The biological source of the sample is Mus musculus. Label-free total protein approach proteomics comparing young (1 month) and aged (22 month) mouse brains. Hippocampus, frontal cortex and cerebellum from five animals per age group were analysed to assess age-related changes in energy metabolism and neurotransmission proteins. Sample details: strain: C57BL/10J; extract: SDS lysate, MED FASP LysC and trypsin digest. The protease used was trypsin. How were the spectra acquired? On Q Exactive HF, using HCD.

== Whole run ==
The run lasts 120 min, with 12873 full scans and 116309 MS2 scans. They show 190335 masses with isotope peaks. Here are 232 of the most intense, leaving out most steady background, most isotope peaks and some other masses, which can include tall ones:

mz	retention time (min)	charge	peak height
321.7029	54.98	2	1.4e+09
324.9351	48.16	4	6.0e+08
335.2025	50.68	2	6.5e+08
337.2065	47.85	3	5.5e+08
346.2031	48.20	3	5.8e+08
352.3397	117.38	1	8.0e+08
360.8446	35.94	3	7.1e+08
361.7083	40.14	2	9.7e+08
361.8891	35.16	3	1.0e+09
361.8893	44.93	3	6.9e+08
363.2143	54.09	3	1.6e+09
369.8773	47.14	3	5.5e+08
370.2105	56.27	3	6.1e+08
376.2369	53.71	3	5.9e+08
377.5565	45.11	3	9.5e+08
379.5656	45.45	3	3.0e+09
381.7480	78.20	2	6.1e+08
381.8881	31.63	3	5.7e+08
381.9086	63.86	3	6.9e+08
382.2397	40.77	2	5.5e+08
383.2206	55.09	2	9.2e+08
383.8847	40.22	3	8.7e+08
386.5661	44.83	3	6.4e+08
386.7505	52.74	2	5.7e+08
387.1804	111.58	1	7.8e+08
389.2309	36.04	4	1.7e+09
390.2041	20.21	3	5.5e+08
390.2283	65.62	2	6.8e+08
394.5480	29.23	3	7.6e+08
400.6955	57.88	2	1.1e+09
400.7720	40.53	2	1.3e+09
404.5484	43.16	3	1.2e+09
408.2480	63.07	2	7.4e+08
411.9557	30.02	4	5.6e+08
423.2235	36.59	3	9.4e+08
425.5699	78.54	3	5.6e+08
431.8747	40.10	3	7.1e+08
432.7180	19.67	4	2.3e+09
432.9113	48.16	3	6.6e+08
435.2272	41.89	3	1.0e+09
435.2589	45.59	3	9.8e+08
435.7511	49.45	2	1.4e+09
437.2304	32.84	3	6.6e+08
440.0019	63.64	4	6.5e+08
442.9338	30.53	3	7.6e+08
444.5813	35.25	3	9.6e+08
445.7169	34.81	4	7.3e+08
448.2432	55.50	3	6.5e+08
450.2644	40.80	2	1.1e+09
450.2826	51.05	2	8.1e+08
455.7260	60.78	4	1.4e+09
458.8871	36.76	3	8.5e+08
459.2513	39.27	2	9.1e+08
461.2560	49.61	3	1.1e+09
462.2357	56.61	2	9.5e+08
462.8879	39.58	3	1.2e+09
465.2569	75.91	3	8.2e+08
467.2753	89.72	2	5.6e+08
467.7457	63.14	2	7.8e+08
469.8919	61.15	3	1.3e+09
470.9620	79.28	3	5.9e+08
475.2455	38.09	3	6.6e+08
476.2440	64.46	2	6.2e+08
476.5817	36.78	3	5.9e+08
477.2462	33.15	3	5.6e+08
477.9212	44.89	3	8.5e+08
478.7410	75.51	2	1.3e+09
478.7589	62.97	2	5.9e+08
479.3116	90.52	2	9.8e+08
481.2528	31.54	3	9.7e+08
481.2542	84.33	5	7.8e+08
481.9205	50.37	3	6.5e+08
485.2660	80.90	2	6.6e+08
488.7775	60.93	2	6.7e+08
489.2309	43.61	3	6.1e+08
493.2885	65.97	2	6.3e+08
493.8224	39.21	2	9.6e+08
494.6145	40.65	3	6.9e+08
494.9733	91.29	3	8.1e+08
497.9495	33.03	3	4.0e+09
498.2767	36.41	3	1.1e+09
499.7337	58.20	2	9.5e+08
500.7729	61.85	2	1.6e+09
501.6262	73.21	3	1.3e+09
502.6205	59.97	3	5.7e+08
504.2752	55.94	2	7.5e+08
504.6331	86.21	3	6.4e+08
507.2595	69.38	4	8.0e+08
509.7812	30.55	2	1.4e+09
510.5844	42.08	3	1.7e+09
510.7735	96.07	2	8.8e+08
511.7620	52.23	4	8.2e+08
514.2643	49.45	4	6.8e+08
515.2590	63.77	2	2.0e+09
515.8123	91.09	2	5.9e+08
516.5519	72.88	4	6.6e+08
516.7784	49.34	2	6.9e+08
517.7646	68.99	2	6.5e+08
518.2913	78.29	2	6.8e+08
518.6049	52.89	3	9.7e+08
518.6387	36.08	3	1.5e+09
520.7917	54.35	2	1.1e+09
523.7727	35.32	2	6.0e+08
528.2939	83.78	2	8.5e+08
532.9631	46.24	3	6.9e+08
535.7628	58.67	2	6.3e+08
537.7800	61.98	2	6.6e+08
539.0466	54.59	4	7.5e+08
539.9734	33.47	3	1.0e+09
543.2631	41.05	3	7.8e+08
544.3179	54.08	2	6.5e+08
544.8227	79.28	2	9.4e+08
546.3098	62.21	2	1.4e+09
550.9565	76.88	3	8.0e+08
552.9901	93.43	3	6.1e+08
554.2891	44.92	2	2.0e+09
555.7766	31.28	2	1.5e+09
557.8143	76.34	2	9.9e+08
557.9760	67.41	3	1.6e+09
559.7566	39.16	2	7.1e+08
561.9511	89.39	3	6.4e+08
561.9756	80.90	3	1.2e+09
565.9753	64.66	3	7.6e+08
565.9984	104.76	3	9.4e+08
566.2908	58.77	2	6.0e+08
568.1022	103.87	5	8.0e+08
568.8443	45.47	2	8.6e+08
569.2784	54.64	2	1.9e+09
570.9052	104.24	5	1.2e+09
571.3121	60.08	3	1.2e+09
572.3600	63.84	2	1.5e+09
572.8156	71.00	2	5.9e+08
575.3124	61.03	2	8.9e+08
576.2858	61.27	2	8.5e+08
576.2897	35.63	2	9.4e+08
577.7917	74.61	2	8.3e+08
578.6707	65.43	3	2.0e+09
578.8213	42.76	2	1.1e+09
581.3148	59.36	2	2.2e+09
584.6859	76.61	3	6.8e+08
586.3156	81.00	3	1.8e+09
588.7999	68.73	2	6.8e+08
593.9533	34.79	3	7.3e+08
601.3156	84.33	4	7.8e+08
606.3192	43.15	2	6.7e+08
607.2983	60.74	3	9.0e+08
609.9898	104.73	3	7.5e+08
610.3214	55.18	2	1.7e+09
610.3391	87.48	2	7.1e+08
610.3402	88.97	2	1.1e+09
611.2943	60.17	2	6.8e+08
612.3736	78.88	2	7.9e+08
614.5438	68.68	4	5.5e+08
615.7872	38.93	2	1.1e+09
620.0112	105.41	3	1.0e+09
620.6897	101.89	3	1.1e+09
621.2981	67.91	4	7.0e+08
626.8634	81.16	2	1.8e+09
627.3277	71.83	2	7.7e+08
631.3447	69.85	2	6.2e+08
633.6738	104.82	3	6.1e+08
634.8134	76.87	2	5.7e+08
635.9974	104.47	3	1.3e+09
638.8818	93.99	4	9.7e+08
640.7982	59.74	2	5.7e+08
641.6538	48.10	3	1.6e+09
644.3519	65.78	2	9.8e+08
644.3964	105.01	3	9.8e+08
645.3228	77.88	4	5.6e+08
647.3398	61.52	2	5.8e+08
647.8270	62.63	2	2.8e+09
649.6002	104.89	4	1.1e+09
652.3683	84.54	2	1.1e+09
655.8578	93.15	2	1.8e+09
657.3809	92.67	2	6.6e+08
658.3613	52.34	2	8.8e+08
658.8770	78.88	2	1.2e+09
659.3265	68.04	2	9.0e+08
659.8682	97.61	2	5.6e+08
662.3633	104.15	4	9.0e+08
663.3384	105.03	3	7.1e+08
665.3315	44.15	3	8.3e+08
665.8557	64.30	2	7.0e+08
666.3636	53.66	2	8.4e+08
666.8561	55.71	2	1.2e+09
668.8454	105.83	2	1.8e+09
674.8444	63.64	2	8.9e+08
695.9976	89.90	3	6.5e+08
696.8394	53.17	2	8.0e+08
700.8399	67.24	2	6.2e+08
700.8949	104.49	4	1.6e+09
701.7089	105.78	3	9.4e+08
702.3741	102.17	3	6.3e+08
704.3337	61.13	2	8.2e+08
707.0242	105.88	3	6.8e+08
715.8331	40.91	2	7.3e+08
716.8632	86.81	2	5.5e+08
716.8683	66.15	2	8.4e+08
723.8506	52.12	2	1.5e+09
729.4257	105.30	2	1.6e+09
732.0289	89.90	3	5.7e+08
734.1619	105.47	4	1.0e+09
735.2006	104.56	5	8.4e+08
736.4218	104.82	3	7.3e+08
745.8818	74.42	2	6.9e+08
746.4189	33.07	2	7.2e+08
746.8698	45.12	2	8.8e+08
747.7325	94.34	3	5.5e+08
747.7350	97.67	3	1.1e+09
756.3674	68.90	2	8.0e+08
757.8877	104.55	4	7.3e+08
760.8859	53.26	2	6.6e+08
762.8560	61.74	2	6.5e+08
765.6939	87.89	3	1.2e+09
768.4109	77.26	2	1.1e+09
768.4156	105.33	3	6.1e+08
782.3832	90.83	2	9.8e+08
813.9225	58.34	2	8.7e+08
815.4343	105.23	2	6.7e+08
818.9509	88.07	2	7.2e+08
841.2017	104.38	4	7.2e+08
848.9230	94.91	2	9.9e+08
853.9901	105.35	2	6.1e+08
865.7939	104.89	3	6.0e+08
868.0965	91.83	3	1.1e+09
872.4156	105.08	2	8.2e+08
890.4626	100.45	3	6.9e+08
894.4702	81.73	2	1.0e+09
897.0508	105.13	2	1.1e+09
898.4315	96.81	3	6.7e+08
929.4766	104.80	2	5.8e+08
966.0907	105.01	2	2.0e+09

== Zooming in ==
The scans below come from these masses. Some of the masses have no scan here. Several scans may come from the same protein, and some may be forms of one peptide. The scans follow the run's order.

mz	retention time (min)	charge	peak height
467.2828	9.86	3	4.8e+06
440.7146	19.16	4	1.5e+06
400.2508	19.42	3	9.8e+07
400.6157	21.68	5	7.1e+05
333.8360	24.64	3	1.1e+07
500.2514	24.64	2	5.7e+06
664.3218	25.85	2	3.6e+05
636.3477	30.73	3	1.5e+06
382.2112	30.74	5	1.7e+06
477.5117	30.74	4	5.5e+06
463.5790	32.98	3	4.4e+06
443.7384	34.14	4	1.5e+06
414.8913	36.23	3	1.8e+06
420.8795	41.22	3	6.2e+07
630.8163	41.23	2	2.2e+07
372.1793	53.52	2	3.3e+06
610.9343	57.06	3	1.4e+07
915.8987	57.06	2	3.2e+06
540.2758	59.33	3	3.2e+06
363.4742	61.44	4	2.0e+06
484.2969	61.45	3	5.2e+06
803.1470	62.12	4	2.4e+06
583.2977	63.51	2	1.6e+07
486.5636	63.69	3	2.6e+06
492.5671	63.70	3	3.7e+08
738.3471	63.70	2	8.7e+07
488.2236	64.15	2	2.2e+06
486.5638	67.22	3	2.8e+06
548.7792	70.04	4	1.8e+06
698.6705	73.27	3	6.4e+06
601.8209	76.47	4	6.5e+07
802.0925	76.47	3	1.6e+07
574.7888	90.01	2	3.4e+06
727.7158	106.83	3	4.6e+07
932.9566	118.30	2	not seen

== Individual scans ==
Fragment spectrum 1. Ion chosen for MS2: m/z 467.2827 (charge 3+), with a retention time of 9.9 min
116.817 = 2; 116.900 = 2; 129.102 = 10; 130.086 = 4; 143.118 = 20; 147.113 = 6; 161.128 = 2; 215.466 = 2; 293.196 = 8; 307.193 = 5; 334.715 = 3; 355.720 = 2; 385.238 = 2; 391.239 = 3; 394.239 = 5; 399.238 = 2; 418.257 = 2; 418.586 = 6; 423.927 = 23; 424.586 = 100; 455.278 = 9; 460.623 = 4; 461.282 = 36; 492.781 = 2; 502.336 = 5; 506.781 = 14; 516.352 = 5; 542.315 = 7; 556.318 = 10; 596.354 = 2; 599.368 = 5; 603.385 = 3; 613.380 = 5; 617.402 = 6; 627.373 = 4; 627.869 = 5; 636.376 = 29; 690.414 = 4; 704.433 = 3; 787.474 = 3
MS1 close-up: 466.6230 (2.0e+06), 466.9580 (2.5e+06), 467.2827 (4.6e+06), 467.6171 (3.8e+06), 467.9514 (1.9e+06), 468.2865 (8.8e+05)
Possible peptides: no reliable match

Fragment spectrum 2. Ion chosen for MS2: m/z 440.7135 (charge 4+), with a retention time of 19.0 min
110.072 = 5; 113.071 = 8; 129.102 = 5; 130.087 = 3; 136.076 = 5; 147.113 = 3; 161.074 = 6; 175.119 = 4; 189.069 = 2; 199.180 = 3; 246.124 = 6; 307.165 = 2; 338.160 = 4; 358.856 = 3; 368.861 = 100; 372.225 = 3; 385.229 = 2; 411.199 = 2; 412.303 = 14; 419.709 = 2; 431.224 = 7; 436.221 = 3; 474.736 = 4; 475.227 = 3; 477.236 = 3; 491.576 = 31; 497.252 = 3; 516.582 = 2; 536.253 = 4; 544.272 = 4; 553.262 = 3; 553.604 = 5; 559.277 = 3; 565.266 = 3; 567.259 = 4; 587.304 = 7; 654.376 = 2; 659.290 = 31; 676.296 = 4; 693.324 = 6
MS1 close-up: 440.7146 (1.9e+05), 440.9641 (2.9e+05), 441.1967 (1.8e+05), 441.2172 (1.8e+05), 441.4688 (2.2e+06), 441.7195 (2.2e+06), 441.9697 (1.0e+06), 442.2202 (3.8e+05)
Possible peptides: unknown

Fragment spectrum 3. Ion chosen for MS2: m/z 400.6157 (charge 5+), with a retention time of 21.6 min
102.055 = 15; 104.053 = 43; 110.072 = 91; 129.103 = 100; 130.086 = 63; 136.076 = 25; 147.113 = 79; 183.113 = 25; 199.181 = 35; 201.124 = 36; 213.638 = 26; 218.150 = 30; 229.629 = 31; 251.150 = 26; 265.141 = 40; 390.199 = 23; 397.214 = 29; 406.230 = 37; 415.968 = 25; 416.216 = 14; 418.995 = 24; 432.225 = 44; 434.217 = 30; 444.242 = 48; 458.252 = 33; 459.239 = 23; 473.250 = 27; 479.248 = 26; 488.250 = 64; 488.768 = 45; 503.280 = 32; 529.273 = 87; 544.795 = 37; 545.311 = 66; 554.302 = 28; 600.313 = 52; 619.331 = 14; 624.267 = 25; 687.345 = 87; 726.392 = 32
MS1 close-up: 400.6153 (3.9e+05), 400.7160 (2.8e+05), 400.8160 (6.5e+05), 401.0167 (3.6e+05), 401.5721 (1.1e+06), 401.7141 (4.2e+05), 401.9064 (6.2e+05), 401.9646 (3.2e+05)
Possible peptides: not identified

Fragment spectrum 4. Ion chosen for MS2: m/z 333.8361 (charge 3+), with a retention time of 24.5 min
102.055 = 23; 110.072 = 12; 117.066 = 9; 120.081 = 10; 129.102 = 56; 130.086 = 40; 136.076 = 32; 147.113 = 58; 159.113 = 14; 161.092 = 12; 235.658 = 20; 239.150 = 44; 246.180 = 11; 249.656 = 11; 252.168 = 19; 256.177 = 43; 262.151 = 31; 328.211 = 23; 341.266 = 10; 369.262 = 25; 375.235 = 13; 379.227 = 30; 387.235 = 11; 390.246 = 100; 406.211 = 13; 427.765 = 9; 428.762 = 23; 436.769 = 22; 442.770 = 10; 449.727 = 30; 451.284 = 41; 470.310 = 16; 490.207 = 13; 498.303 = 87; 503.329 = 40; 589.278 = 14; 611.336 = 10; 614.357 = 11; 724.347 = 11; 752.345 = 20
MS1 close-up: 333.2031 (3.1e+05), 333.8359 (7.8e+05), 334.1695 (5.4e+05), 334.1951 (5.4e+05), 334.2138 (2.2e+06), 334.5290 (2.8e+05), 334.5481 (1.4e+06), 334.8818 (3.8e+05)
Possible peptides:
- TSMRDVYK - fairly high, 90%
Protein: Rab GDP dissociation inhibitor beta (Gdi2, Q61598)
Fragment assignments:
- y1-H2O, 129.102
- y1-NH3, 130.086
- immonium Y, 136.076
- y1, 147.113
- a2, 161.092
- y6++, 406.211
- y7++, 449.727
Probably co-isolated: VRIEISRK/3 at m/z 334.21, with b2 256.177, b3 369.262, y3 390.246, b4 498.303, y4 503.329

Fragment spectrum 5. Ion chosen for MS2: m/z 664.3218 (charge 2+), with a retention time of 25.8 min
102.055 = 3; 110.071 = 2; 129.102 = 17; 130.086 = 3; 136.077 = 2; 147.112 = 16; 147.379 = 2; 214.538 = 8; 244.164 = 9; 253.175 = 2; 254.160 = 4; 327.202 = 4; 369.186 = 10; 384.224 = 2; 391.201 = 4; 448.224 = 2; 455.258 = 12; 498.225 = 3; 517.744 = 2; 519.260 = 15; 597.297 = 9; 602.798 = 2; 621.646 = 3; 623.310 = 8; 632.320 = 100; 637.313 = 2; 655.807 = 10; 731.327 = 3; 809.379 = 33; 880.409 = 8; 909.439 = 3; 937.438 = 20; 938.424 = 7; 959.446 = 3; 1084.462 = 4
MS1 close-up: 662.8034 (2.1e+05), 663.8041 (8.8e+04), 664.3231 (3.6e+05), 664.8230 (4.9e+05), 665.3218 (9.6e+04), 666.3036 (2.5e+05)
Possible peptides:
- RPDEVPDAGPM[Oxidation]K - high, 99%
Protein: Isoform 3 of Neuroplastin (Nptn, P97300-3)
Fragment assignments:
- immonium E, 102.055
- y1-H2O, 129.102
- y1-NH3, 130.086
- y1, 147.112
- b2, 254.160
- y3-CH4SO, 327.202
- b3, 369.186
- y4-CH4SO, 384.224
- y3, 391.201
- y4, 448.224
- y5-CH4SO, 455.258
- b4, 498.225
- b10++, 517.744
- y5, 519.260
- b5, 597.297
- parent-CH4SO++, 632.320
- parent-NH3++, 655.807
- y7, 731.327
- b7, 809.379
- b8, 880.409
- a9, 909.439
- b9, 937.438
- y9, 959.446

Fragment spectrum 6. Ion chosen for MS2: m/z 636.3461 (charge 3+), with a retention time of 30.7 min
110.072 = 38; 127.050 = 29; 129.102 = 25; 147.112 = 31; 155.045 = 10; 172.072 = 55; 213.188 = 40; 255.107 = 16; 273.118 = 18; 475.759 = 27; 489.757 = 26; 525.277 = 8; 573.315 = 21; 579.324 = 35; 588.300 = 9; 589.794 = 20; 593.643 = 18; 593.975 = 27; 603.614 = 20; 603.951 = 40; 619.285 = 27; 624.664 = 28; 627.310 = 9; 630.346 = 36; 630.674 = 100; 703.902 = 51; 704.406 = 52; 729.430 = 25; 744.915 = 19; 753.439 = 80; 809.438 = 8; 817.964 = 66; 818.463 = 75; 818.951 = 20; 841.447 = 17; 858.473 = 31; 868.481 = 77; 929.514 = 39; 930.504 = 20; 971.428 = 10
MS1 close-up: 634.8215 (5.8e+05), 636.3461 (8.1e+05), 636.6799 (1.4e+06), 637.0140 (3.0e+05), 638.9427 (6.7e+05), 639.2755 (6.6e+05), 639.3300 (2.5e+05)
Possible peptides:
- GNTEVARIHAENAIRQK - high, 99%
Protein: Charged multivesicular body protein 1B2 (Chmp1b2, Q9CQD4)
Fragment assignments:
- immonium H, 110.072
- y1-H2O, 129.102
- y1, 147.112
- b2-NH3, 155.045
- b2, 172.072
- b3-H2O, 255.107
- b3, 273.118
- b9++, 489.757
- b10++, 525.277
- y15+++, 579.324
- b11++, 589.794
- parent-H2O+++, 630.346
- parent-NH3+++, 630.674
- y12++, 703.902
- y12++ 13C, 704.406
- y6, 729.430
- y13-NH3++, 744.915
- y13++, 753.439
- y14-NH3++, 809.438
- y14++, 817.964
- y14++ 13C, 818.463
- b8, 841.447
- y7, 858.473
- y15++, 868.481
- y8, 929.514

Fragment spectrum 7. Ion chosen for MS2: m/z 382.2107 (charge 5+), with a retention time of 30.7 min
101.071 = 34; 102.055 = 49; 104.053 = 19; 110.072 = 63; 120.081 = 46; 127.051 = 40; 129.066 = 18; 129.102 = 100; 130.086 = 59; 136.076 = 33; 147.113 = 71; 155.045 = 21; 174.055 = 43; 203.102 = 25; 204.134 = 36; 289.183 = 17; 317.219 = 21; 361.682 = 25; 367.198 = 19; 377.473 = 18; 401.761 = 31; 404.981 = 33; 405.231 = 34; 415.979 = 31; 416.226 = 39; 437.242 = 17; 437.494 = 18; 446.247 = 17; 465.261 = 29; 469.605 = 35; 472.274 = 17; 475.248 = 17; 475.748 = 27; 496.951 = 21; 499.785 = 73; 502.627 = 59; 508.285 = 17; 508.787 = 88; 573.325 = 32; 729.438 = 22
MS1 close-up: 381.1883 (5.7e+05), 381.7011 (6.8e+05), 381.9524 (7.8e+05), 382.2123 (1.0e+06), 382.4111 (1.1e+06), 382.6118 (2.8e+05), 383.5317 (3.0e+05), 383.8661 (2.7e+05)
Possible peptides:
- GNTEVARIHAENAIRQK - fairly high, 90%
Protein: Charged multivesicular body protein 1B2 (Chmp1b2, Q9CQD4)
Fragment assignments:
- immonium Q, 101.071
- immonium E, 102.055
- immonium H, 110.072
- y1-H2O, 129.102
- y1-NH3, 130.086
- y1, 147.113
- b2-NH3, 155.045
- y8++, 465.261
- y12+++, 469.605
- y13+++, 502.627
- y6, 729.438

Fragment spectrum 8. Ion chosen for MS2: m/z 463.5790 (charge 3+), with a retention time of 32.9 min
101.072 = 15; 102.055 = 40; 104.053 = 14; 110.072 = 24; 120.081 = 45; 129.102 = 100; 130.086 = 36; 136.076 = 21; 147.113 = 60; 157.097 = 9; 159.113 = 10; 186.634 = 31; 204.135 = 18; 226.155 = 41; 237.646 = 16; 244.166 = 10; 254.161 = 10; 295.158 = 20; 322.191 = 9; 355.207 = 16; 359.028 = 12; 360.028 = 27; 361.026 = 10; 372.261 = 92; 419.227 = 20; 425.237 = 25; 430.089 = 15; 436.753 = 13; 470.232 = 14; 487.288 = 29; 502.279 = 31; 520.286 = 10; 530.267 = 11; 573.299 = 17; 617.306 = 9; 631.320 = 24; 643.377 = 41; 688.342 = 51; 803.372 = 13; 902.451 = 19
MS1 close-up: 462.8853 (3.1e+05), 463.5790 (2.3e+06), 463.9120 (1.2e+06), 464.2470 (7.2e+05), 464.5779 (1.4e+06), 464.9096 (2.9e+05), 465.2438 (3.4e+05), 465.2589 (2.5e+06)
Possible peptides:
- DPRTFEGVDPKK - high, 99%
Protein: Rab GDP dissociation inhibitor beta (Gdi2, Q61598)
Fragment assignments:
- immonium E, 102.055
- immonium F, 120.081
- y1-H2O, 129.102
- y1-NH3, 130.086
- y1, 147.113
- y3++, 186.634
- y6++, 322.191
- int(PRT), 355.207
- y3, 372.261
- y11+++, 425.237
- b4, 470.232
- y4, 487.288
- int(PRTF), 502.279
- b5, 617.306
- int(PRTFE), 631.320
- y6, 643.377
- int(PRTFEG), 688.342
- b7, 803.372

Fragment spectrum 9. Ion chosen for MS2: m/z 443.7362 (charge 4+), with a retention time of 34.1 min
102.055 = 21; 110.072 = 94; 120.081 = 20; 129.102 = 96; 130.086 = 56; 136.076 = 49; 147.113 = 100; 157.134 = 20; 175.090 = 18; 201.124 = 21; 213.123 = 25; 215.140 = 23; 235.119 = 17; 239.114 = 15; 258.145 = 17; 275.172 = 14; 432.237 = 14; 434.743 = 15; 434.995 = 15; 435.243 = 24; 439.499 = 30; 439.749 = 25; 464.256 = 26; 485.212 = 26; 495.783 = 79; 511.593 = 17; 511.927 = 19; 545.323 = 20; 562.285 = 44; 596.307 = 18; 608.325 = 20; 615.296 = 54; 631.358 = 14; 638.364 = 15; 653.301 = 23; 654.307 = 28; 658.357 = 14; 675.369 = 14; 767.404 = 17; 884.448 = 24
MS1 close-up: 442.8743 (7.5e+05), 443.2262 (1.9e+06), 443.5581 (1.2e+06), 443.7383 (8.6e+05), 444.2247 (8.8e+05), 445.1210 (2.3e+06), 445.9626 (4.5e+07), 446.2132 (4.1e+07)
Possible peptides:
- VEHGALVHHAGTVTCLK - low, 60%
Protein: p21-activated protein kinase-interacting protein 1 (Pak1ip1, Q9DCE5), if the peptide is right
Fragment assignments:
- immonium E, 102.055
- immonium H, 110.072
- y1-H2O, 129.102
- y1-NH3, 130.086
- y1, 147.113
- a2, 201.124
- int(GTV), 258.145
- y4, 464.256
- b12-H2O++, 596.307
- y13++, 675.369

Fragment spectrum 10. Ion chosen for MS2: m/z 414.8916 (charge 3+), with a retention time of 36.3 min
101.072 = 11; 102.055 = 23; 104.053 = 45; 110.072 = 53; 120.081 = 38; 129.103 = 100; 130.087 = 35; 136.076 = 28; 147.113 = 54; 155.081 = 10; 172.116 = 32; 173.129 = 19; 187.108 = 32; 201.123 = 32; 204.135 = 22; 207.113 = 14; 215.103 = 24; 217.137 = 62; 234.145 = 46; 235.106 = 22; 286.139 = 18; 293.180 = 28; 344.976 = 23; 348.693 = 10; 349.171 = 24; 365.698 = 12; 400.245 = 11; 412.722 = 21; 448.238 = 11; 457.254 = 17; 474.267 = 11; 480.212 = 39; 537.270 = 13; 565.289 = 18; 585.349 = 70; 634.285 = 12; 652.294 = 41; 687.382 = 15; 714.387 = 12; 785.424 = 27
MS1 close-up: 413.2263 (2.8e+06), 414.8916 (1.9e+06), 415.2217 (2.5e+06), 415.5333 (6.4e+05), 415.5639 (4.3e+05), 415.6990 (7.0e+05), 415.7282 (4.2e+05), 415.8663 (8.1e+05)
Possible peptides:
- ISFAHNVAAQGK - high, 99%
Protein: Rab GDP dissociation inhibitor beta (Gdi2, Q61598)
Fragment assignments:
- immonium Q, 101.072
- immonium H, 110.072
- immonium F, 120.081
- y1-H2O, 129.103
- y1-NH3, 130.087
- y1, 147.113
- a2, 173.129
- y2-NH3, 187.108
- b2, 201.123
- y2, 204.135
- y8++, 412.722
- y9++, 448.238
- y5, 474.267
- y11++, 565.289
- y7, 687.382

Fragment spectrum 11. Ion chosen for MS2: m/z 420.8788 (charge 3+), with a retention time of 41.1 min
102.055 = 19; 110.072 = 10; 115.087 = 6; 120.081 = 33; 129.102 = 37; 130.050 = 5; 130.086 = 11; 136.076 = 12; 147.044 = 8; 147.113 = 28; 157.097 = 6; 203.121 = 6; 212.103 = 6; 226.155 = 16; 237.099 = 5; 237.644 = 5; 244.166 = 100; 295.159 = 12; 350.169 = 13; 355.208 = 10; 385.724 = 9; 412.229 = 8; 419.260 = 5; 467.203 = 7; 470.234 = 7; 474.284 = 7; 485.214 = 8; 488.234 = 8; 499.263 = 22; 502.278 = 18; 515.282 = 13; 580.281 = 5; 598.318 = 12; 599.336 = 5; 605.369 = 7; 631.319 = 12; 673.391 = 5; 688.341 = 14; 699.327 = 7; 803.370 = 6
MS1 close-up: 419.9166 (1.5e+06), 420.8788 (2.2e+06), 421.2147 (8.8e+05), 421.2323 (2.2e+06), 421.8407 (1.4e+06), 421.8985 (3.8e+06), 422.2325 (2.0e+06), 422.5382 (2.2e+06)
Compared with scan 8, the neutral mass is about 128.10 Da lighter. Recurring here: that scan's b4, b7 and y1. Moved by the same mass: scan 8's y3 to 244.166 (y2 here), y6 to 515.282 (y5 here).
Possible peptides:
- DPRTFEGVDPK - high, 99%
Protein: Rab GDP dissociation inhibitor beta (Gdi2, Q61598)
Fragment assignments:
- immonium E, 102.055
- immonium F, 120.081
- y1-H2O, 129.102
- y1-NH3, 130.086
- y1, 147.113
- y2-H2O, 226.155
- y2, 244.166
- int(PRT), 355.208
- b4, 470.234
- int(PRTF), 502.278
- y5, 515.282
- int(PRTFE), 631.319
- int(PRTFEG), 688.341
- b7, 803.370

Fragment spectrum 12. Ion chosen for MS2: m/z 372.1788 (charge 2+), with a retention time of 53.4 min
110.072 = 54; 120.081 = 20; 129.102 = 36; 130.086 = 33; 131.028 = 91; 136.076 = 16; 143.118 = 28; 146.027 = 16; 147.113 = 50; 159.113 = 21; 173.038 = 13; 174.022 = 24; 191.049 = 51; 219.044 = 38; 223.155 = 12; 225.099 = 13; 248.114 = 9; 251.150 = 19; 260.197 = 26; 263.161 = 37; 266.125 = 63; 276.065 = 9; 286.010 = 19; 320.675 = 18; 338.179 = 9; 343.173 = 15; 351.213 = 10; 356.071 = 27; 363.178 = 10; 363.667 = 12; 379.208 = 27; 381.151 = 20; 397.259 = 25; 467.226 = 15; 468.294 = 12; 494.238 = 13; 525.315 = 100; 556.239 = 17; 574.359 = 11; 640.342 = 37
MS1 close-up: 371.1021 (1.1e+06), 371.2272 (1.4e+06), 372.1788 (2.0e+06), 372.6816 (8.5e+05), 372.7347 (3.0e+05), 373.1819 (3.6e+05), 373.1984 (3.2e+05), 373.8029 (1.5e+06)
Possible peptides:
- CDGAHIK - high, 99%
Protein: CDGSH iron-sulfur domain-containing protein 1 (Cisd1, Q91WS0)
Fragment assignments:
- immonium H, 110.072
- y1-H2O, 129.102
- y1-NH3, 130.086
- y1, 147.113
- a2, 191.049
- b2, 219.044
- int(HI-CO), 223.155
- int(HI), 251.150
- y2, 260.197
- y5++, 263.161
- int(GAH), 266.125
- b3, 276.065
- y6++, 320.675
- parent-H2O++, 363.178
- parent-NH3++, 363.667
- int(GAHI), 379.208
- int(DGAH), 381.151
- y3, 397.259
- y4, 468.294
- y5, 525.315
- y6, 640.342

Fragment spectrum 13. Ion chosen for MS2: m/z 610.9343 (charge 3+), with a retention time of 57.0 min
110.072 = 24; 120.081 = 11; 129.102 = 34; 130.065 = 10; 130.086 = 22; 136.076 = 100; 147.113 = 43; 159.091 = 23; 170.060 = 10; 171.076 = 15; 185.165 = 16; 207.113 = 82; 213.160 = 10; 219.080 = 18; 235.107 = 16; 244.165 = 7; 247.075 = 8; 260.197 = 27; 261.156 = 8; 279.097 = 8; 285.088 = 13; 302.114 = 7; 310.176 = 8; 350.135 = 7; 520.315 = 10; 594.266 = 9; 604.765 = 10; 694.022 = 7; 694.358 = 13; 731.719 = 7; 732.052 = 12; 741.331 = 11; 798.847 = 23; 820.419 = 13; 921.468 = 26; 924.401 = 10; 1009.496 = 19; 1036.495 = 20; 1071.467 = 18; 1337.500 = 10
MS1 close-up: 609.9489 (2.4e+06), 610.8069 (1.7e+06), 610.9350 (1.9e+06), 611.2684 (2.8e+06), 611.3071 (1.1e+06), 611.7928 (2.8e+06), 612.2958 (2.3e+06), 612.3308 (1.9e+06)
Possible peptides:
- AYDATTHFETTCDDIK - fairly high, 90%
Protein: Rab GDP dissociation inhibitor beta (Gdi2, Q61598)
Fragment assignments:
- immonium H, 110.072
- immonium F, 120.081
- y1-H2O, 129.102
- y1-NH3, 130.086
- immonium Y, 136.076
- y1, 147.113
- a2, 207.113
- b2, 235.107
- y2, 260.197
- int(YD), 279.097
- b3, 350.135
- y10++, 604.765
- y13++, 741.331
- y14++, 798.847
- y8, 924.401
- y9, 1071.467
Probably co-isolated: WDTGENPIYK/2 at m/z 611.79, with b2 302.114, y2 310.176, y4 520.315, y7 820.419, y8 921.468, y9 1036.495

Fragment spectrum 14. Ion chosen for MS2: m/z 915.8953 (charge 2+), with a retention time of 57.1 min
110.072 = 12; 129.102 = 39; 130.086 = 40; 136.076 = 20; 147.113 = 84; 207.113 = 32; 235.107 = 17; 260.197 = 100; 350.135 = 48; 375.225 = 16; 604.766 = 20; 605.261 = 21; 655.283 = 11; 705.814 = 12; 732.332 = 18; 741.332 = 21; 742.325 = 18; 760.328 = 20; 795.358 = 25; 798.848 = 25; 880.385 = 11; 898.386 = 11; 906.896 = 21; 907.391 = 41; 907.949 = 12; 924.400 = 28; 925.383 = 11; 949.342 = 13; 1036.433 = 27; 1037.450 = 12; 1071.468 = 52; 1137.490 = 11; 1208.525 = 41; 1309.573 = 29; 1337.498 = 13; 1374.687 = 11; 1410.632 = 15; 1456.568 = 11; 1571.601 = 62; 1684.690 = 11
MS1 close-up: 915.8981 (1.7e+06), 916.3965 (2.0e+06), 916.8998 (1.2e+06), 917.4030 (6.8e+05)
The same neutral mass as scan 13, in a different charge state and at about the same time. The peaks in common include scan 13's b3, y1, y2, y8, y9, y10++, y13++ and y14++.
Possible peptides:
- AYDATTHFETTCDDIK - high, 99%
Protein: Rab GDP dissociation inhibitor beta (Gdi2, Q61598)
Fragment assignments:
- immonium H, 110.072
- y1-H2O, 129.102
- y1-NH3, 130.086
- immonium Y, 136.076
- y1, 147.113
- a2, 207.113
- b2, 235.107
- y2, 260.197
- b3, 350.135
- y3, 375.225
- y10++, 604.766
- b6-H2O, 605.261
- y11++, 655.283
- y12++, 705.814
- y13-H2O++, 732.332
- y13++, 741.332
- b7-H2O, 742.325
- b7, 760.328
- y7, 795.358
- y14++, 798.848
- y15++, 880.385
- parent-H2O++, 906.896
- b8, 907.391
- y8, 924.400
- b9, 1036.433
- y9, 1071.468
- b10, 1137.490
- y10, 1208.525
- y11, 1309.573
- y12, 1410.632
- b13, 1456.568
- b14, 1571.601
- b15, 1684.690

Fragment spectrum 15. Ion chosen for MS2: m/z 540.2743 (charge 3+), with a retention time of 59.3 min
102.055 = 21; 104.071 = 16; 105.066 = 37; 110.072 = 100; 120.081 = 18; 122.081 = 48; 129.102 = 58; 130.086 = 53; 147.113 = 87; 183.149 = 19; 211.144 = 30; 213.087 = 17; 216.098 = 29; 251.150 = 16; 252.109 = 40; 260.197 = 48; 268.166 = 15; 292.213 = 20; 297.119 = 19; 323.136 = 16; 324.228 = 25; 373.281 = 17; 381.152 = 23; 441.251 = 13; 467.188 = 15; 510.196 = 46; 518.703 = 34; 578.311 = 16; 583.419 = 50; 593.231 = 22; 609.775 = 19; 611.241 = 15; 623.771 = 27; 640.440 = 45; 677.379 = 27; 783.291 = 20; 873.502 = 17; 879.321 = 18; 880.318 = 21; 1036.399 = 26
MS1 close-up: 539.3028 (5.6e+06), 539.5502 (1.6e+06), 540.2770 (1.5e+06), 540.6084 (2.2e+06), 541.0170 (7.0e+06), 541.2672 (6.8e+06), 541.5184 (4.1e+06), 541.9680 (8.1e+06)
Possible peptides:
- HNEETGDN[Ammonia-loss]VGPLIIK - medium, 75%
Protein: CDGSH iron-sulfur domain-containing protein 1 (Cisd1, Q91WS0), if the peptide is right
Fragment assignments:
- immonium E, 102.055
- immonium H, 110.072
- y1-H2O, 129.102
- y1-NH3, 130.086
- y1, 147.113
- int(PL-CO), 183.149
- int(PL), 211.144
- b2, 252.109
- y2, 260.197
- int(GPL), 268.166
- y5++, 292.213
- b5-H2O++, 297.119
- int(PLI), 324.228
- y3, 373.281
- b3, 381.152
- b4, 510.196
- b10++, 518.703
- y5, 583.419
- b5-H2O, 593.231
- b5, 611.241
- b12++, 623.771
- y6, 640.440
- b7, 783.291
- b10, 1036.399

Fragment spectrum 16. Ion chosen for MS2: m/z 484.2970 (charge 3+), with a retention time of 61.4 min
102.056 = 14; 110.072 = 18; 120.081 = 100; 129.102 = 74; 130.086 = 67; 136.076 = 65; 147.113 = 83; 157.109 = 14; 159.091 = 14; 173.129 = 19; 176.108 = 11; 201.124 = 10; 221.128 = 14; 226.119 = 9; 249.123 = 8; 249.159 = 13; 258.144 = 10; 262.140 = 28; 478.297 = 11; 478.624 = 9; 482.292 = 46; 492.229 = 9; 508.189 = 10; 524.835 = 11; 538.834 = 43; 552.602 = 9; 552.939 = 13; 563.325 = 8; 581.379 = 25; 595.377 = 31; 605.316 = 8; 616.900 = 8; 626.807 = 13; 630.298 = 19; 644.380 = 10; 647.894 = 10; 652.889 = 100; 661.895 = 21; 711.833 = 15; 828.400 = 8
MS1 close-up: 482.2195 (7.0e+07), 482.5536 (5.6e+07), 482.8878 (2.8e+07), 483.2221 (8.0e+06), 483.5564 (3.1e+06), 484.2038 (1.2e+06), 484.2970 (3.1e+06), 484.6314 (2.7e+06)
Possible peptides:
- RPPTLRLEIIDK - high, 99%
Protein: Mitochondrial disaggregase (Clpb, Q60649)
Fragment assignments:
- immonium E, 102.056
- y1-H2O, 129.102
- y1-NH3, 130.086
- y1, 147.113
- y2, 262.140
- parent-H2O+++, 478.297
- parent-NH3+++, 478.624
- b8++, 482.292
- b9++, 538.834
- int(PTLRL), 581.379
- b10++, 595.377
- b11-NH3++, 644.380
- y11++, 647.894
- b11++, 652.889

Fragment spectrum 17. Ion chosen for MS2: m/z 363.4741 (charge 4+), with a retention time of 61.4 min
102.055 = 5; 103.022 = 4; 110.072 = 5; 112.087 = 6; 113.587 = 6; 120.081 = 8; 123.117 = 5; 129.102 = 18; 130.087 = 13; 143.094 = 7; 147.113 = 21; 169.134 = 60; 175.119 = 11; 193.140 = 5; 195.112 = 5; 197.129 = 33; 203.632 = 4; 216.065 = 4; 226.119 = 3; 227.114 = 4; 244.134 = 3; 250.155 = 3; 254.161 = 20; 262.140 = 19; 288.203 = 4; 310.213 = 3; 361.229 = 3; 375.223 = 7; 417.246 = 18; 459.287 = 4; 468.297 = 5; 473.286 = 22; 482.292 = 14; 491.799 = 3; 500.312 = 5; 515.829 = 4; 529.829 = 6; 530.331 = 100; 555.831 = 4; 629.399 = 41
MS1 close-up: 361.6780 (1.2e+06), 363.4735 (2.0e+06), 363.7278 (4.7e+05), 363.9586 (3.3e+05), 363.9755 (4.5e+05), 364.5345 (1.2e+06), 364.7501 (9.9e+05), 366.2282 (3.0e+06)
Same neutral mass as scan 16, in a different charge state and at about the same time. The peaks in common include that scan's b8++, y1 and y2.
Possible peptides:
- RPPTLRLEIIDK - high, 99%
Protein: Mitochondrial disaggregase (Clpb, Q60649)
Fragment assignments:
- immonium E, 102.055
- immonium R-NH3, 112.087
- y1-H2O, 129.102
- y1-NH3, 130.087
- y1, 147.113
- y2-H2O, 244.134
- b2, 254.161
- y2, 262.140
- b6++, 361.229
- y3, 375.223
- int(PTLR), 468.297
- b8-H2O++, 473.286
- b8++, 482.292
- y8-NH3++, 491.799
- y8++, 500.312
- b9-H2O++, 529.829

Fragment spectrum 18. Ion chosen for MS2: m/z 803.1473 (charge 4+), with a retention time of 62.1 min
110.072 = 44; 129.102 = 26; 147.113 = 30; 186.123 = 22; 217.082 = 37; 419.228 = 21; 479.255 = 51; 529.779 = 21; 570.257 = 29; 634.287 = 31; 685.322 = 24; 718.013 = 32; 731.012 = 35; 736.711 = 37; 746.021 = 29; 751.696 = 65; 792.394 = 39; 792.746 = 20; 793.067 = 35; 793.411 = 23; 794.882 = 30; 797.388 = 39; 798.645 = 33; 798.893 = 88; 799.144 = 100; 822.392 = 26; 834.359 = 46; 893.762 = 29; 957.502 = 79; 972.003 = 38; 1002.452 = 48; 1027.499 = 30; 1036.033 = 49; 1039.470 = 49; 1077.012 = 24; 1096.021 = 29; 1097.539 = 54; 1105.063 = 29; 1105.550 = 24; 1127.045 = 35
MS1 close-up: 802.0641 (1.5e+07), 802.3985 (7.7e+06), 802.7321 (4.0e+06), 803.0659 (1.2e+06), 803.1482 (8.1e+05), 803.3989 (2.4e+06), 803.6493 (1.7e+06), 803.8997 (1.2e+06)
Possible peptides:
- SREESSGTPAHQLNLRGCEVTPDVNISGQK - fairly high, 90%
Protein: Fermitin family homolog 2 (Fermt2, Q8CIB5)
Fragment assignments:
- immonium H, 110.072
- y1-H2O, 129.102
- y1, 147.113
- int(ES), 217.082
- y4, 419.228
- y9++, 479.255
- y10++, 529.779
- b11++, 570.257
- b12++, 634.287
- b20+++, 718.013
- y20+++, 736.711
- b21+++, 751.696
- y22+++, 792.746
- parent-H2O++++, 798.645
- parent-NH3++++, 798.893
- parent-NH3++++ 13C, 799.144
- b23+++, 822.392
- b8, 834.359
- y9, 957.502
- y18++, 972.003
- b10, 1002.452
- y19++, 1036.033
- b21++, 1127.045

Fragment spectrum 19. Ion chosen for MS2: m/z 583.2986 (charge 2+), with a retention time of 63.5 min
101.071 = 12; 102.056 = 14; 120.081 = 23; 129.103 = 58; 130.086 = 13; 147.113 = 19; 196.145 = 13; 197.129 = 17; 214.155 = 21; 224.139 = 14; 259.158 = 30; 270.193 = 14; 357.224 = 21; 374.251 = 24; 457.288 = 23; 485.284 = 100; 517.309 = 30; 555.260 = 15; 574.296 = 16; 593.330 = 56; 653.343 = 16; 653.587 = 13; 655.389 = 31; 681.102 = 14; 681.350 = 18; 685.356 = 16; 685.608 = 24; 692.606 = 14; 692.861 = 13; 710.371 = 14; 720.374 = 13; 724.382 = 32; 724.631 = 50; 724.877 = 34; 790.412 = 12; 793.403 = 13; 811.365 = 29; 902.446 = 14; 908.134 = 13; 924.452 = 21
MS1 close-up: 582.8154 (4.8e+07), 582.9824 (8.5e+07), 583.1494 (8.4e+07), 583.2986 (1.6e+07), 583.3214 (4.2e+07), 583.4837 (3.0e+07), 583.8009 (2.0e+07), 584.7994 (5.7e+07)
Possible peptides:
- QLICDPSYVK - fairly high, 90%
Protein: Rab GDP dissociation inhibitor beta (Gdi2, Q61598)
Fragment assignments:
- a1, 101.071
- y1-H2O, 129.103
- y1-NH3, 130.086
- y1, 147.113
- a2, 214.155
- b2-H2O, 224.139
- b5-H2O, 555.260
- parent-H2O++, 574.296
- y5, 593.330
- y7, 811.365
- y8, 924.452

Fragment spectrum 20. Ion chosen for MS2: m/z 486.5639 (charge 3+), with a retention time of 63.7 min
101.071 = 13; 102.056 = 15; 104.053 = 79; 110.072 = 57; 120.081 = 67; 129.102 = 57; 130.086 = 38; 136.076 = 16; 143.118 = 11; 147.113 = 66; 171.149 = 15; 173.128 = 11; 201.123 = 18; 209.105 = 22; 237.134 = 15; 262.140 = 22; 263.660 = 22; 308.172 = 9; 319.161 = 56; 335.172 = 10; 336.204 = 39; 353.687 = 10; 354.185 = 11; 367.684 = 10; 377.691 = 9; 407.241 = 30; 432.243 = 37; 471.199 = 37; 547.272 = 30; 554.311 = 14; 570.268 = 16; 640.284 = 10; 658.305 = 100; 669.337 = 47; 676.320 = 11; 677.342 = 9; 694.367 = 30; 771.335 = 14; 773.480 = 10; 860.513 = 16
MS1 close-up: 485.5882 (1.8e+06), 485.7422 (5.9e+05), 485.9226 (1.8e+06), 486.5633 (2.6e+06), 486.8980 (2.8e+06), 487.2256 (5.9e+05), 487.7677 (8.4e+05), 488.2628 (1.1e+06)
Possible peptides:
- VVHAFDME[Dehydrated]DLGDK - medium, 80%
- VVHAFDMED[Dehydrated]LGDK - very low, 10%
Protein: CDGSH iron-sulfur domain-containing protein 1 (Cisd1, Q91WS0)
Fragment assignments (best match):
- immonium M, 104.053
- immonium H, 110.072
- immonium F, 120.081
- y1-H2O, 129.102
- y1-NH3, 130.086
- y1, 147.113
- a2, 171.149
- int(HA), 209.105
- int(VH), 237.134
- y2, 262.140
- int(VHA), 308.172
- y3, 319.161
- b6++, 335.172
- b3, 336.204
- b4, 407.241
- y4, 432.243
- int(HAFD), 471.199
- y5, 547.272
- b5, 554.311
- b10++, 570.268
- y6, 658.305
- b6, 669.337
- y7-H2O, 771.335

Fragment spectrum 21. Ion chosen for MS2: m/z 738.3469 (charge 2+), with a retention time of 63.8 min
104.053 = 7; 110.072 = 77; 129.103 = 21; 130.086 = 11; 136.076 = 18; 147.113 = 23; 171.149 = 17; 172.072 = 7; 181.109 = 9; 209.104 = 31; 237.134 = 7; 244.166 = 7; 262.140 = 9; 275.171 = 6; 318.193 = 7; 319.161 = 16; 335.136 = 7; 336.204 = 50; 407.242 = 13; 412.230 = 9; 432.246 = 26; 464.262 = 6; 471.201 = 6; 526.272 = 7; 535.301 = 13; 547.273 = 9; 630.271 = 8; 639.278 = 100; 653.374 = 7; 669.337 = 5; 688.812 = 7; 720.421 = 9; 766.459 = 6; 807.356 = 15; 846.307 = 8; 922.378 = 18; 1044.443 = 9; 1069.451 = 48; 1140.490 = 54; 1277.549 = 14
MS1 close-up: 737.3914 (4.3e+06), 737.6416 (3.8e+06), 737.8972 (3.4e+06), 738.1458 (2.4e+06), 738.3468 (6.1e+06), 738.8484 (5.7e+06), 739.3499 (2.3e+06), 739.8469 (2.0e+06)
Possible peptides:
- VVHAFDMEDLGDK - high, 99%
Protein: CDGSH iron-sulfur domain-containing protein 1 (Cisd1, Q91WS0)
Fragment assignments:
- immonium M, 104.053
- immonium H, 110.072
- y1-H2O, 129.103
- y1-NH3, 130.086
- y1, 147.113
- a2, 171.149
- int(HA-CO), 181.109
- int(HA), 209.104
- int(VH), 237.134
- y2, 262.140
- b3-H2O, 318.193
- y3, 319.161
- b3, 336.204
- b4, 407.242
- y4, 432.246
- int(HAFD), 471.201
- y5, 547.273
- y11-H2O++, 630.271
- y11++, 639.278
- b6, 669.337
- y12++, 688.812
- y7, 807.356
- y8, 922.378
- b9, 1044.443
- y9, 1069.451
- y10, 1140.490
- y11, 1277.549

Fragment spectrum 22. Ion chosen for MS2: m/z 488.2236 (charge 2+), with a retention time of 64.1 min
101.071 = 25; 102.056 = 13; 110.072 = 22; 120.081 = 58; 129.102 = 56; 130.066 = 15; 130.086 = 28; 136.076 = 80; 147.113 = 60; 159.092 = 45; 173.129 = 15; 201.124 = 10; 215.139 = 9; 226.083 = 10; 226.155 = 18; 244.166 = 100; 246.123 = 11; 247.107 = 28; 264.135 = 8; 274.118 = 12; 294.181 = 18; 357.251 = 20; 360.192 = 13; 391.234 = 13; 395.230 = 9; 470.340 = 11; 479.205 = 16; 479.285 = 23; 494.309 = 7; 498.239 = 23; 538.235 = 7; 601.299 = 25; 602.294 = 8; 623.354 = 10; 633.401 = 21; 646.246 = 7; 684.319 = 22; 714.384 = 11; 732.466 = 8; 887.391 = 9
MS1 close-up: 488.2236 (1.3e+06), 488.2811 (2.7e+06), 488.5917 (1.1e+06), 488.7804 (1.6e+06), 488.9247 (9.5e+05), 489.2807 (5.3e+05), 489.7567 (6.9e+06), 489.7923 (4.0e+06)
Possible peptides:
- QYWCTFK - high, 99%
Protein: Fermitin family homolog 2 (Fermt2, Q8CIB5)
Fragment assignments:
- a1, 101.071
- immonium F, 120.081
- y1-H2O, 129.102
- y1-NH3, 130.086
- immonium Y, 136.076
- y1, 147.113
- immonium W, 159.092
- a2, 264.135
- b2-H2O, 274.118
- y2, 294.181
- y3, 395.230
- y4, 498.239
- y5, 684.319

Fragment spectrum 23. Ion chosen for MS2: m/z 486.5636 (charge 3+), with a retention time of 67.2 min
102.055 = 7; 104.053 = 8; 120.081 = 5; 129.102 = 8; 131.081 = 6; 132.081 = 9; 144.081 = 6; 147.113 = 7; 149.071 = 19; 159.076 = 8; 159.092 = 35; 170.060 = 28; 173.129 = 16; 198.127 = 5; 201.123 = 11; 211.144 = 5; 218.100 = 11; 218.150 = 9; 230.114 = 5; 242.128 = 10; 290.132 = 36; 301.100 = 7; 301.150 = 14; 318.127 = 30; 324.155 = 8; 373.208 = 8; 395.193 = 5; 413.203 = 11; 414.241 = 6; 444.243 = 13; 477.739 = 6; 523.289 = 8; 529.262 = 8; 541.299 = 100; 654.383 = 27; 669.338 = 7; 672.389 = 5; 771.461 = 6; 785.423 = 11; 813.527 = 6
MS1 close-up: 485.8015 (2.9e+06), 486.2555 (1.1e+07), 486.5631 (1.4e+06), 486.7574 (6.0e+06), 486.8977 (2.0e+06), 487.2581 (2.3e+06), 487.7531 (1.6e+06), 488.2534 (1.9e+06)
Possible peptides:
- VVHAFDMEDLGD[Dehydrated]K - low, 40%
Protein: CDGSH iron-sulfur domain-containing protein 1 (Cisd1, Q91WS0), if the peptide is right
Fragment assignments:
- immonium E, 102.055
- immonium M, 104.053
- immonium F, 120.081
- y1-H2O, 129.102
- y1, 147.113
- y3, 301.150
- y4, 414.241
- y5, 529.262
- b6, 669.338

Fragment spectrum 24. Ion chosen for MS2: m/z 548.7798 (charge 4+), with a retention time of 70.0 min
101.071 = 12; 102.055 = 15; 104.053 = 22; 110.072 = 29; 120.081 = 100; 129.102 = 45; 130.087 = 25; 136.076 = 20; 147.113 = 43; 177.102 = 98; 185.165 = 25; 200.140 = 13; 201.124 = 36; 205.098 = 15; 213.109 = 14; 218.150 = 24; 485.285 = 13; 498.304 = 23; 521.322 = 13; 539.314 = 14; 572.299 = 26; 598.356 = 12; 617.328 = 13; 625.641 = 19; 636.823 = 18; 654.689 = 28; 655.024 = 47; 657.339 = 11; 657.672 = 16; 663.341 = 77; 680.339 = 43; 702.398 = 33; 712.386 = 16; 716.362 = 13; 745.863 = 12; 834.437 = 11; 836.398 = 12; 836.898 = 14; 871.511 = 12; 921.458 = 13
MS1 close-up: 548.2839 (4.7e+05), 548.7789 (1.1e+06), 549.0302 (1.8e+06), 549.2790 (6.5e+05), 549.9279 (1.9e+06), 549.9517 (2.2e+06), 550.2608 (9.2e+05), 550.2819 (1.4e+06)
Possible peptides:
- GFIRLDMSEFQERHEVAK - fairly high, 90%
Protein: Mitochondrial disaggregase (Clpb, Q60649)
Fragment assignments:
- immonium Q, 101.071
- immonium E, 102.055
- immonium M, 104.053
- immonium H, 110.072
- immonium F, 120.081
- y1-H2O, 129.102
- y1-NH3, 130.087
- y1, 147.113
- a2, 177.102
- y2-H2O, 200.140
- y2-NH3, 201.124
- b2, 205.098
- y2, 218.150
- int(IRLD), 498.304
- y9++, 572.299
- y15+++, 625.641
- y10++, 636.823
- y16+++, 663.341
- y11++, 680.339
- b6, 702.398
- y12++, 745.863

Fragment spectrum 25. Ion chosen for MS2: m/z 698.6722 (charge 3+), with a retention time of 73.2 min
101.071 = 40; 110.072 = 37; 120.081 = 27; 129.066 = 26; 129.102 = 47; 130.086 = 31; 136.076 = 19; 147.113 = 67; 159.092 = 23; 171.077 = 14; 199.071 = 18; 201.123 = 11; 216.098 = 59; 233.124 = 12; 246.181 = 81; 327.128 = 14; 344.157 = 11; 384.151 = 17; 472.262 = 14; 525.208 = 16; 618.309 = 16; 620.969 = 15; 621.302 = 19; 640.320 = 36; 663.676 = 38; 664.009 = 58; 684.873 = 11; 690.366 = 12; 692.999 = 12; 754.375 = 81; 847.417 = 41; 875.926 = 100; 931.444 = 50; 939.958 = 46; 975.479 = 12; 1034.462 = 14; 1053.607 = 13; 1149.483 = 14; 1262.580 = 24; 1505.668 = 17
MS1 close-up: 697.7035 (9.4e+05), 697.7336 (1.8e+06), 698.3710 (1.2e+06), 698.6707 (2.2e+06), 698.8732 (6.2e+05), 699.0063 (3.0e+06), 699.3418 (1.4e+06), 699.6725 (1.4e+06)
Possible peptides:
- TNQGWLDSSRSLMEQDVK - fairly high, 90%
Protein: Fermitin family homolog 2 (Fermt2, Q8CIB5)
Fragment assignments:
- immonium Q, 101.071
- y1-H2O, 129.102
- y1-NH3, 130.086
- y1, 147.113
- immonium W, 159.092
- b2-NH3, 199.071
- int(SL), 201.123
- b2, 216.098
- y2, 246.181
- b3-NH3, 327.128
- b3, 344.157
- b4-NH3, 384.151
- y5, 618.309
- y11++, 640.320
- parent-NH3+++, 692.999
- y13++, 754.375
- y14++, 847.417
- y15++, 875.926
- y16++, 939.958

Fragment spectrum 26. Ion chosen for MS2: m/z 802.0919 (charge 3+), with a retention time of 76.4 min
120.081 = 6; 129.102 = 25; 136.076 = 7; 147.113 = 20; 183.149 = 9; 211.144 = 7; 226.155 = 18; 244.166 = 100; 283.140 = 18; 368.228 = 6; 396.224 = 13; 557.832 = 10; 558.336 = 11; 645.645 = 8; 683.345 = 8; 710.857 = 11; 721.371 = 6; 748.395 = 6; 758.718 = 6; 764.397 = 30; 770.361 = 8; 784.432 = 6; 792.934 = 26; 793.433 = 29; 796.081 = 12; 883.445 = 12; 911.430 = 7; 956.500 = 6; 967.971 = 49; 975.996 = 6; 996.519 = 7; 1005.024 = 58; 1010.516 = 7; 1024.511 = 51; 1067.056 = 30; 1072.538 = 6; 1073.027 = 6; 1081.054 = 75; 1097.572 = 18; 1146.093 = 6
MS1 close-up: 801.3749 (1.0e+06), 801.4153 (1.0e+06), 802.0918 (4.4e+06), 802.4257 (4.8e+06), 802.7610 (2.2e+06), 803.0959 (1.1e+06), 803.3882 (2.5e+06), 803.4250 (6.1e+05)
Possible peptides:
- LPGQPPASMGRGRDWNVDLIPK - fairly high, 90%
Protein: Rab GDP dissociation inhibitor beta (Gdi2, Q61598)
Fragment assignments:
- y1-H2O, 129.102
- y1, 147.113
- a2, 183.149
- b2, 211.144
- y2-H2O, 226.155
- y2, 244.166
- int(PGQ), 283.140
- a4, 368.228
- b4, 396.224
- b14++, 710.857
- b8, 748.395
- y21+++, 764.397
- parent-H2O+++, 796.081
- y17++, 956.500
- b18++, 967.971
- y18-NH3++, 996.519
- y18++, 1005.024
- b19++, 1024.511
- b20-NH3++, 1072.538
- b20++, 1081.054
- y20++, 1097.572
- y21++, 1146.093

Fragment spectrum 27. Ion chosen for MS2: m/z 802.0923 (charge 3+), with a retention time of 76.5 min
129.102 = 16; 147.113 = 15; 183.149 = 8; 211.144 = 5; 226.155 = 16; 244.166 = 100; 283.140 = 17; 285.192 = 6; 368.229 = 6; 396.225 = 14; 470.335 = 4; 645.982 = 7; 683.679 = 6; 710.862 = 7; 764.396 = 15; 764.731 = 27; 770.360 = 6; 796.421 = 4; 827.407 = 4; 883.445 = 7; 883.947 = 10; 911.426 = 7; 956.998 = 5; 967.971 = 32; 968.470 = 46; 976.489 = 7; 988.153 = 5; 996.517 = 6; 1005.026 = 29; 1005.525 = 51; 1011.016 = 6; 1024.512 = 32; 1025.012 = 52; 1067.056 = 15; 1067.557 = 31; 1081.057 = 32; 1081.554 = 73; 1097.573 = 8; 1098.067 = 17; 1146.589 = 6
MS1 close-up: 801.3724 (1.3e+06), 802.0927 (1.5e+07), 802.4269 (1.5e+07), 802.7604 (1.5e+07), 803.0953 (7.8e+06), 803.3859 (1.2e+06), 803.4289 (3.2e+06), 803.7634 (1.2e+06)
Same precursor as scan 26 and at about the same time. The peaks in common include that scan's b18++, b19++, b20++, y1, y2, y18++, y20++ and y21+++.
Possible peptides:
- LPGQPPASMGRGRDWNVDLIPK - fairly high, 90%
Protein: Rab GDP dissociation inhibitor beta (Gdi2, Q61598)
Fragment assignments:
- y1-H2O, 129.102
- y1, 147.113
- a2, 183.149
- b2, 211.144
- y2-H2O, 226.155
- y2, 244.166
- int(PGQ), 283.140
- a4, 368.229
- b4, 396.225
- y4, 470.335
- b14++, 710.862
- y21+++, 764.396
- y21+++ 13C, 764.731
- parent-NH3+++, 796.421
- b18++, 967.971
- b18++ 13C, 968.470
- y18-NH3++, 996.517
- y18++, 1005.026
- y18++ 13C, 1005.525
- b19++, 1024.512
- b19++ 13C, 1025.012
- b20++, 1081.057
- b20++ 13C, 1081.554
- y20++, 1097.573
- y20++ 13C, 1098.067

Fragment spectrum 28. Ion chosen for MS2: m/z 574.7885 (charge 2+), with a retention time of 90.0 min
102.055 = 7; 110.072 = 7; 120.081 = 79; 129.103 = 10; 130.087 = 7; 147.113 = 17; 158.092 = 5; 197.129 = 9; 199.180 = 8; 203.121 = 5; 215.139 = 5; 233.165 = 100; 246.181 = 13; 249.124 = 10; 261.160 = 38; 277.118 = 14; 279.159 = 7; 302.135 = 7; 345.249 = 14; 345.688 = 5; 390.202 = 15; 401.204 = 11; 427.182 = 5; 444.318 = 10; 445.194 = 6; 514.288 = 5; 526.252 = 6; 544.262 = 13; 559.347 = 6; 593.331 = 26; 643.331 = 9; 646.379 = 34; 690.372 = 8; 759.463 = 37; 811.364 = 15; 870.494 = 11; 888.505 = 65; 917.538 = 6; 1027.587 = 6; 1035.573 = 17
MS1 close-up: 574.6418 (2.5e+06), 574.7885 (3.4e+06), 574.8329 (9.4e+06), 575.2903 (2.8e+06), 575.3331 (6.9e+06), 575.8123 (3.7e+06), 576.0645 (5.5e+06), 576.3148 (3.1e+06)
Against scan 19, the neutral mass is about 17.02 Da lighter. Recurring here: scan 19's y1, y5 and y7.
Possible peptides:
- [Gln->pyro-Glu]-QLICDPSYVK - fairly high, 90%
Protein: Rab GDP dissociation inhibitor beta (Gdi2, Q61598)
Fragment assignments:
- y1-H2O, 129.103
- y1-NH3, 130.087
- y1, 147.113
- a2, 197.129
- y2, 246.181
- y5, 593.331
- y7, 811.364
Probably co-isolated: LFEISDVVVK/2 at m/z 574.83, with b2 261.160, y3 345.249, b3 390.202, y4 444.318, y5 559.347, y6 646.379, y7 759.463, y8 888.505, y9 1035.573

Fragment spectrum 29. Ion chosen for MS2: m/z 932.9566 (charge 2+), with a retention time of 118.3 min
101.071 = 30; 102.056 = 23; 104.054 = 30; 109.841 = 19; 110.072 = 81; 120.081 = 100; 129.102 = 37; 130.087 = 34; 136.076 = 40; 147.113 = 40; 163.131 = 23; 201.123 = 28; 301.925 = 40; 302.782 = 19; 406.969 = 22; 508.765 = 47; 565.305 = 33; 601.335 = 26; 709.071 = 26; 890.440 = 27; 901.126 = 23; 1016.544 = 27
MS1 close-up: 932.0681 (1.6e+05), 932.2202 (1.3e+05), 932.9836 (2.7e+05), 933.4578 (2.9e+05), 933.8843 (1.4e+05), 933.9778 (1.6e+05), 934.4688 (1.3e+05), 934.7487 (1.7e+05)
Possible peptides: no reliable match

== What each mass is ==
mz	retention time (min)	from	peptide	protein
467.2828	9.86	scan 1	unlabelled	-
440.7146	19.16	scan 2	unlabelled	-
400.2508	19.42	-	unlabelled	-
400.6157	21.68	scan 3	unlabelled	-
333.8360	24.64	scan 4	TSMRDVYK	Gdi2
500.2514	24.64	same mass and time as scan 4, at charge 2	TSMRDVYK	Gdi2
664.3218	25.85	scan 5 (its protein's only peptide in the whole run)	RPDEVPDAGPM[Oxidation]K	Nptn (rests on one peptide)
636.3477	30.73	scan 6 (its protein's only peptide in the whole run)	GNTEVARIHAENAIRQK	Chmp1b2 (rests on one peptide)
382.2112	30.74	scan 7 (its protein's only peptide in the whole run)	GNTEVARIHAENAIRQK	Chmp1b2 (rests on one peptide)
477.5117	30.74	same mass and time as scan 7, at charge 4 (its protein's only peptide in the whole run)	GNTEVARIHAENAIRQK	Chmp1b2 (rests on one peptide)
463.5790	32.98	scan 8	DPRTFEGVDPKK	Gdi2
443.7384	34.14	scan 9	VEHGALVHHAGTVTCLK (uncertain)	Pak1ip1, if the peptide is right
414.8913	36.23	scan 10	ISFAHNVAAQGK	Gdi2
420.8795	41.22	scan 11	DPRTFEGVDPK	Gdi2
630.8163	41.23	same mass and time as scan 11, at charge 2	DPRTFEGVDPK	Gdi2
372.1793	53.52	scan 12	CDGAHIK	Cisd1
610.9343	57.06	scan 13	AYDATTHFETTCDDIK	Gdi2
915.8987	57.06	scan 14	AYDATTHFETTCDDIK	Gdi2
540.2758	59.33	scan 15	HNEETGDN[Ammonia-loss]VGPLIIK (uncertain)	Cisd1, if the peptide is right
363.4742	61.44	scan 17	RPPTLRLEIIDK	Clpb
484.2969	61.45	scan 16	RPPTLRLEIIDK	Clpb
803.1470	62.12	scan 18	SREESSGTPAHQLNLRGCEVTPDVNISGQK	Fermt2
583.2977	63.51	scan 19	QLICDPSYVK	Gdi2
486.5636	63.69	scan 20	VVHAFDME[Dehydrated]DLGDK (site uncertain)	Cisd1
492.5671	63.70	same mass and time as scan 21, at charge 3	VVHAFDMEDLGDK	Cisd1
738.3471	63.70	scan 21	VVHAFDMEDLGDK	Cisd1
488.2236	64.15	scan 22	QYWCTFK	Fermt2
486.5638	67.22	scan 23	VVHAFDMEDLGD[Dehydrated]K (only a guess)	Cisd1, if the peptide is right
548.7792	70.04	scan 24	GFIRLDMSEFQERHEVAK	Clpb
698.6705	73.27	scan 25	TNQGWLDSSRSLMEQDVK	Fermt2
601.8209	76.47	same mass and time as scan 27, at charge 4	LPGQPPASMGRGRDWNVDLIPK	Gdi2
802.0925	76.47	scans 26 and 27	LPGQPPASMGRGRDWNVDLIPK	Gdi2
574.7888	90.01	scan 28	[Gln->pyro-Glu]-QLICDPSYVK	Gdi2
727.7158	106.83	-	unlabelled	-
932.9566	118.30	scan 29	unlabelled	-

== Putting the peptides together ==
- Scans 4, 8, 10, 11, 13, 14, 19, 26, 27 and 28: 7 peptides of Rab GDP dissociation inhibitor beta (Gdi2, Q61598). These scans cover residues 58-79, 154-173, 279-288, 337-348 and 403-418 of its 445 residues.
- Scans 12, 20 and 21: 2 peptides of CDGSH iron-sulfur domain-containing protein 1 (Cisd1, Q91WS0). These scans cover residues 56-68 and 83-89 of its 108 residues. Scans 15 and 23 may belong here too.
- Scans 16, 17 and 24: 2 peptides of Mitochondrial disaggregase (Clpb, Q60649). These scans cover residues 375-392 and 644-655 of its 677 residues.
- Scans 18, 22 and 25: 3 peptides of Fermitin family homolog 2 (Fermt2, Q8CIB5). These scans cover residues 248-265, 394-400 and 409-438 of its 680 residues.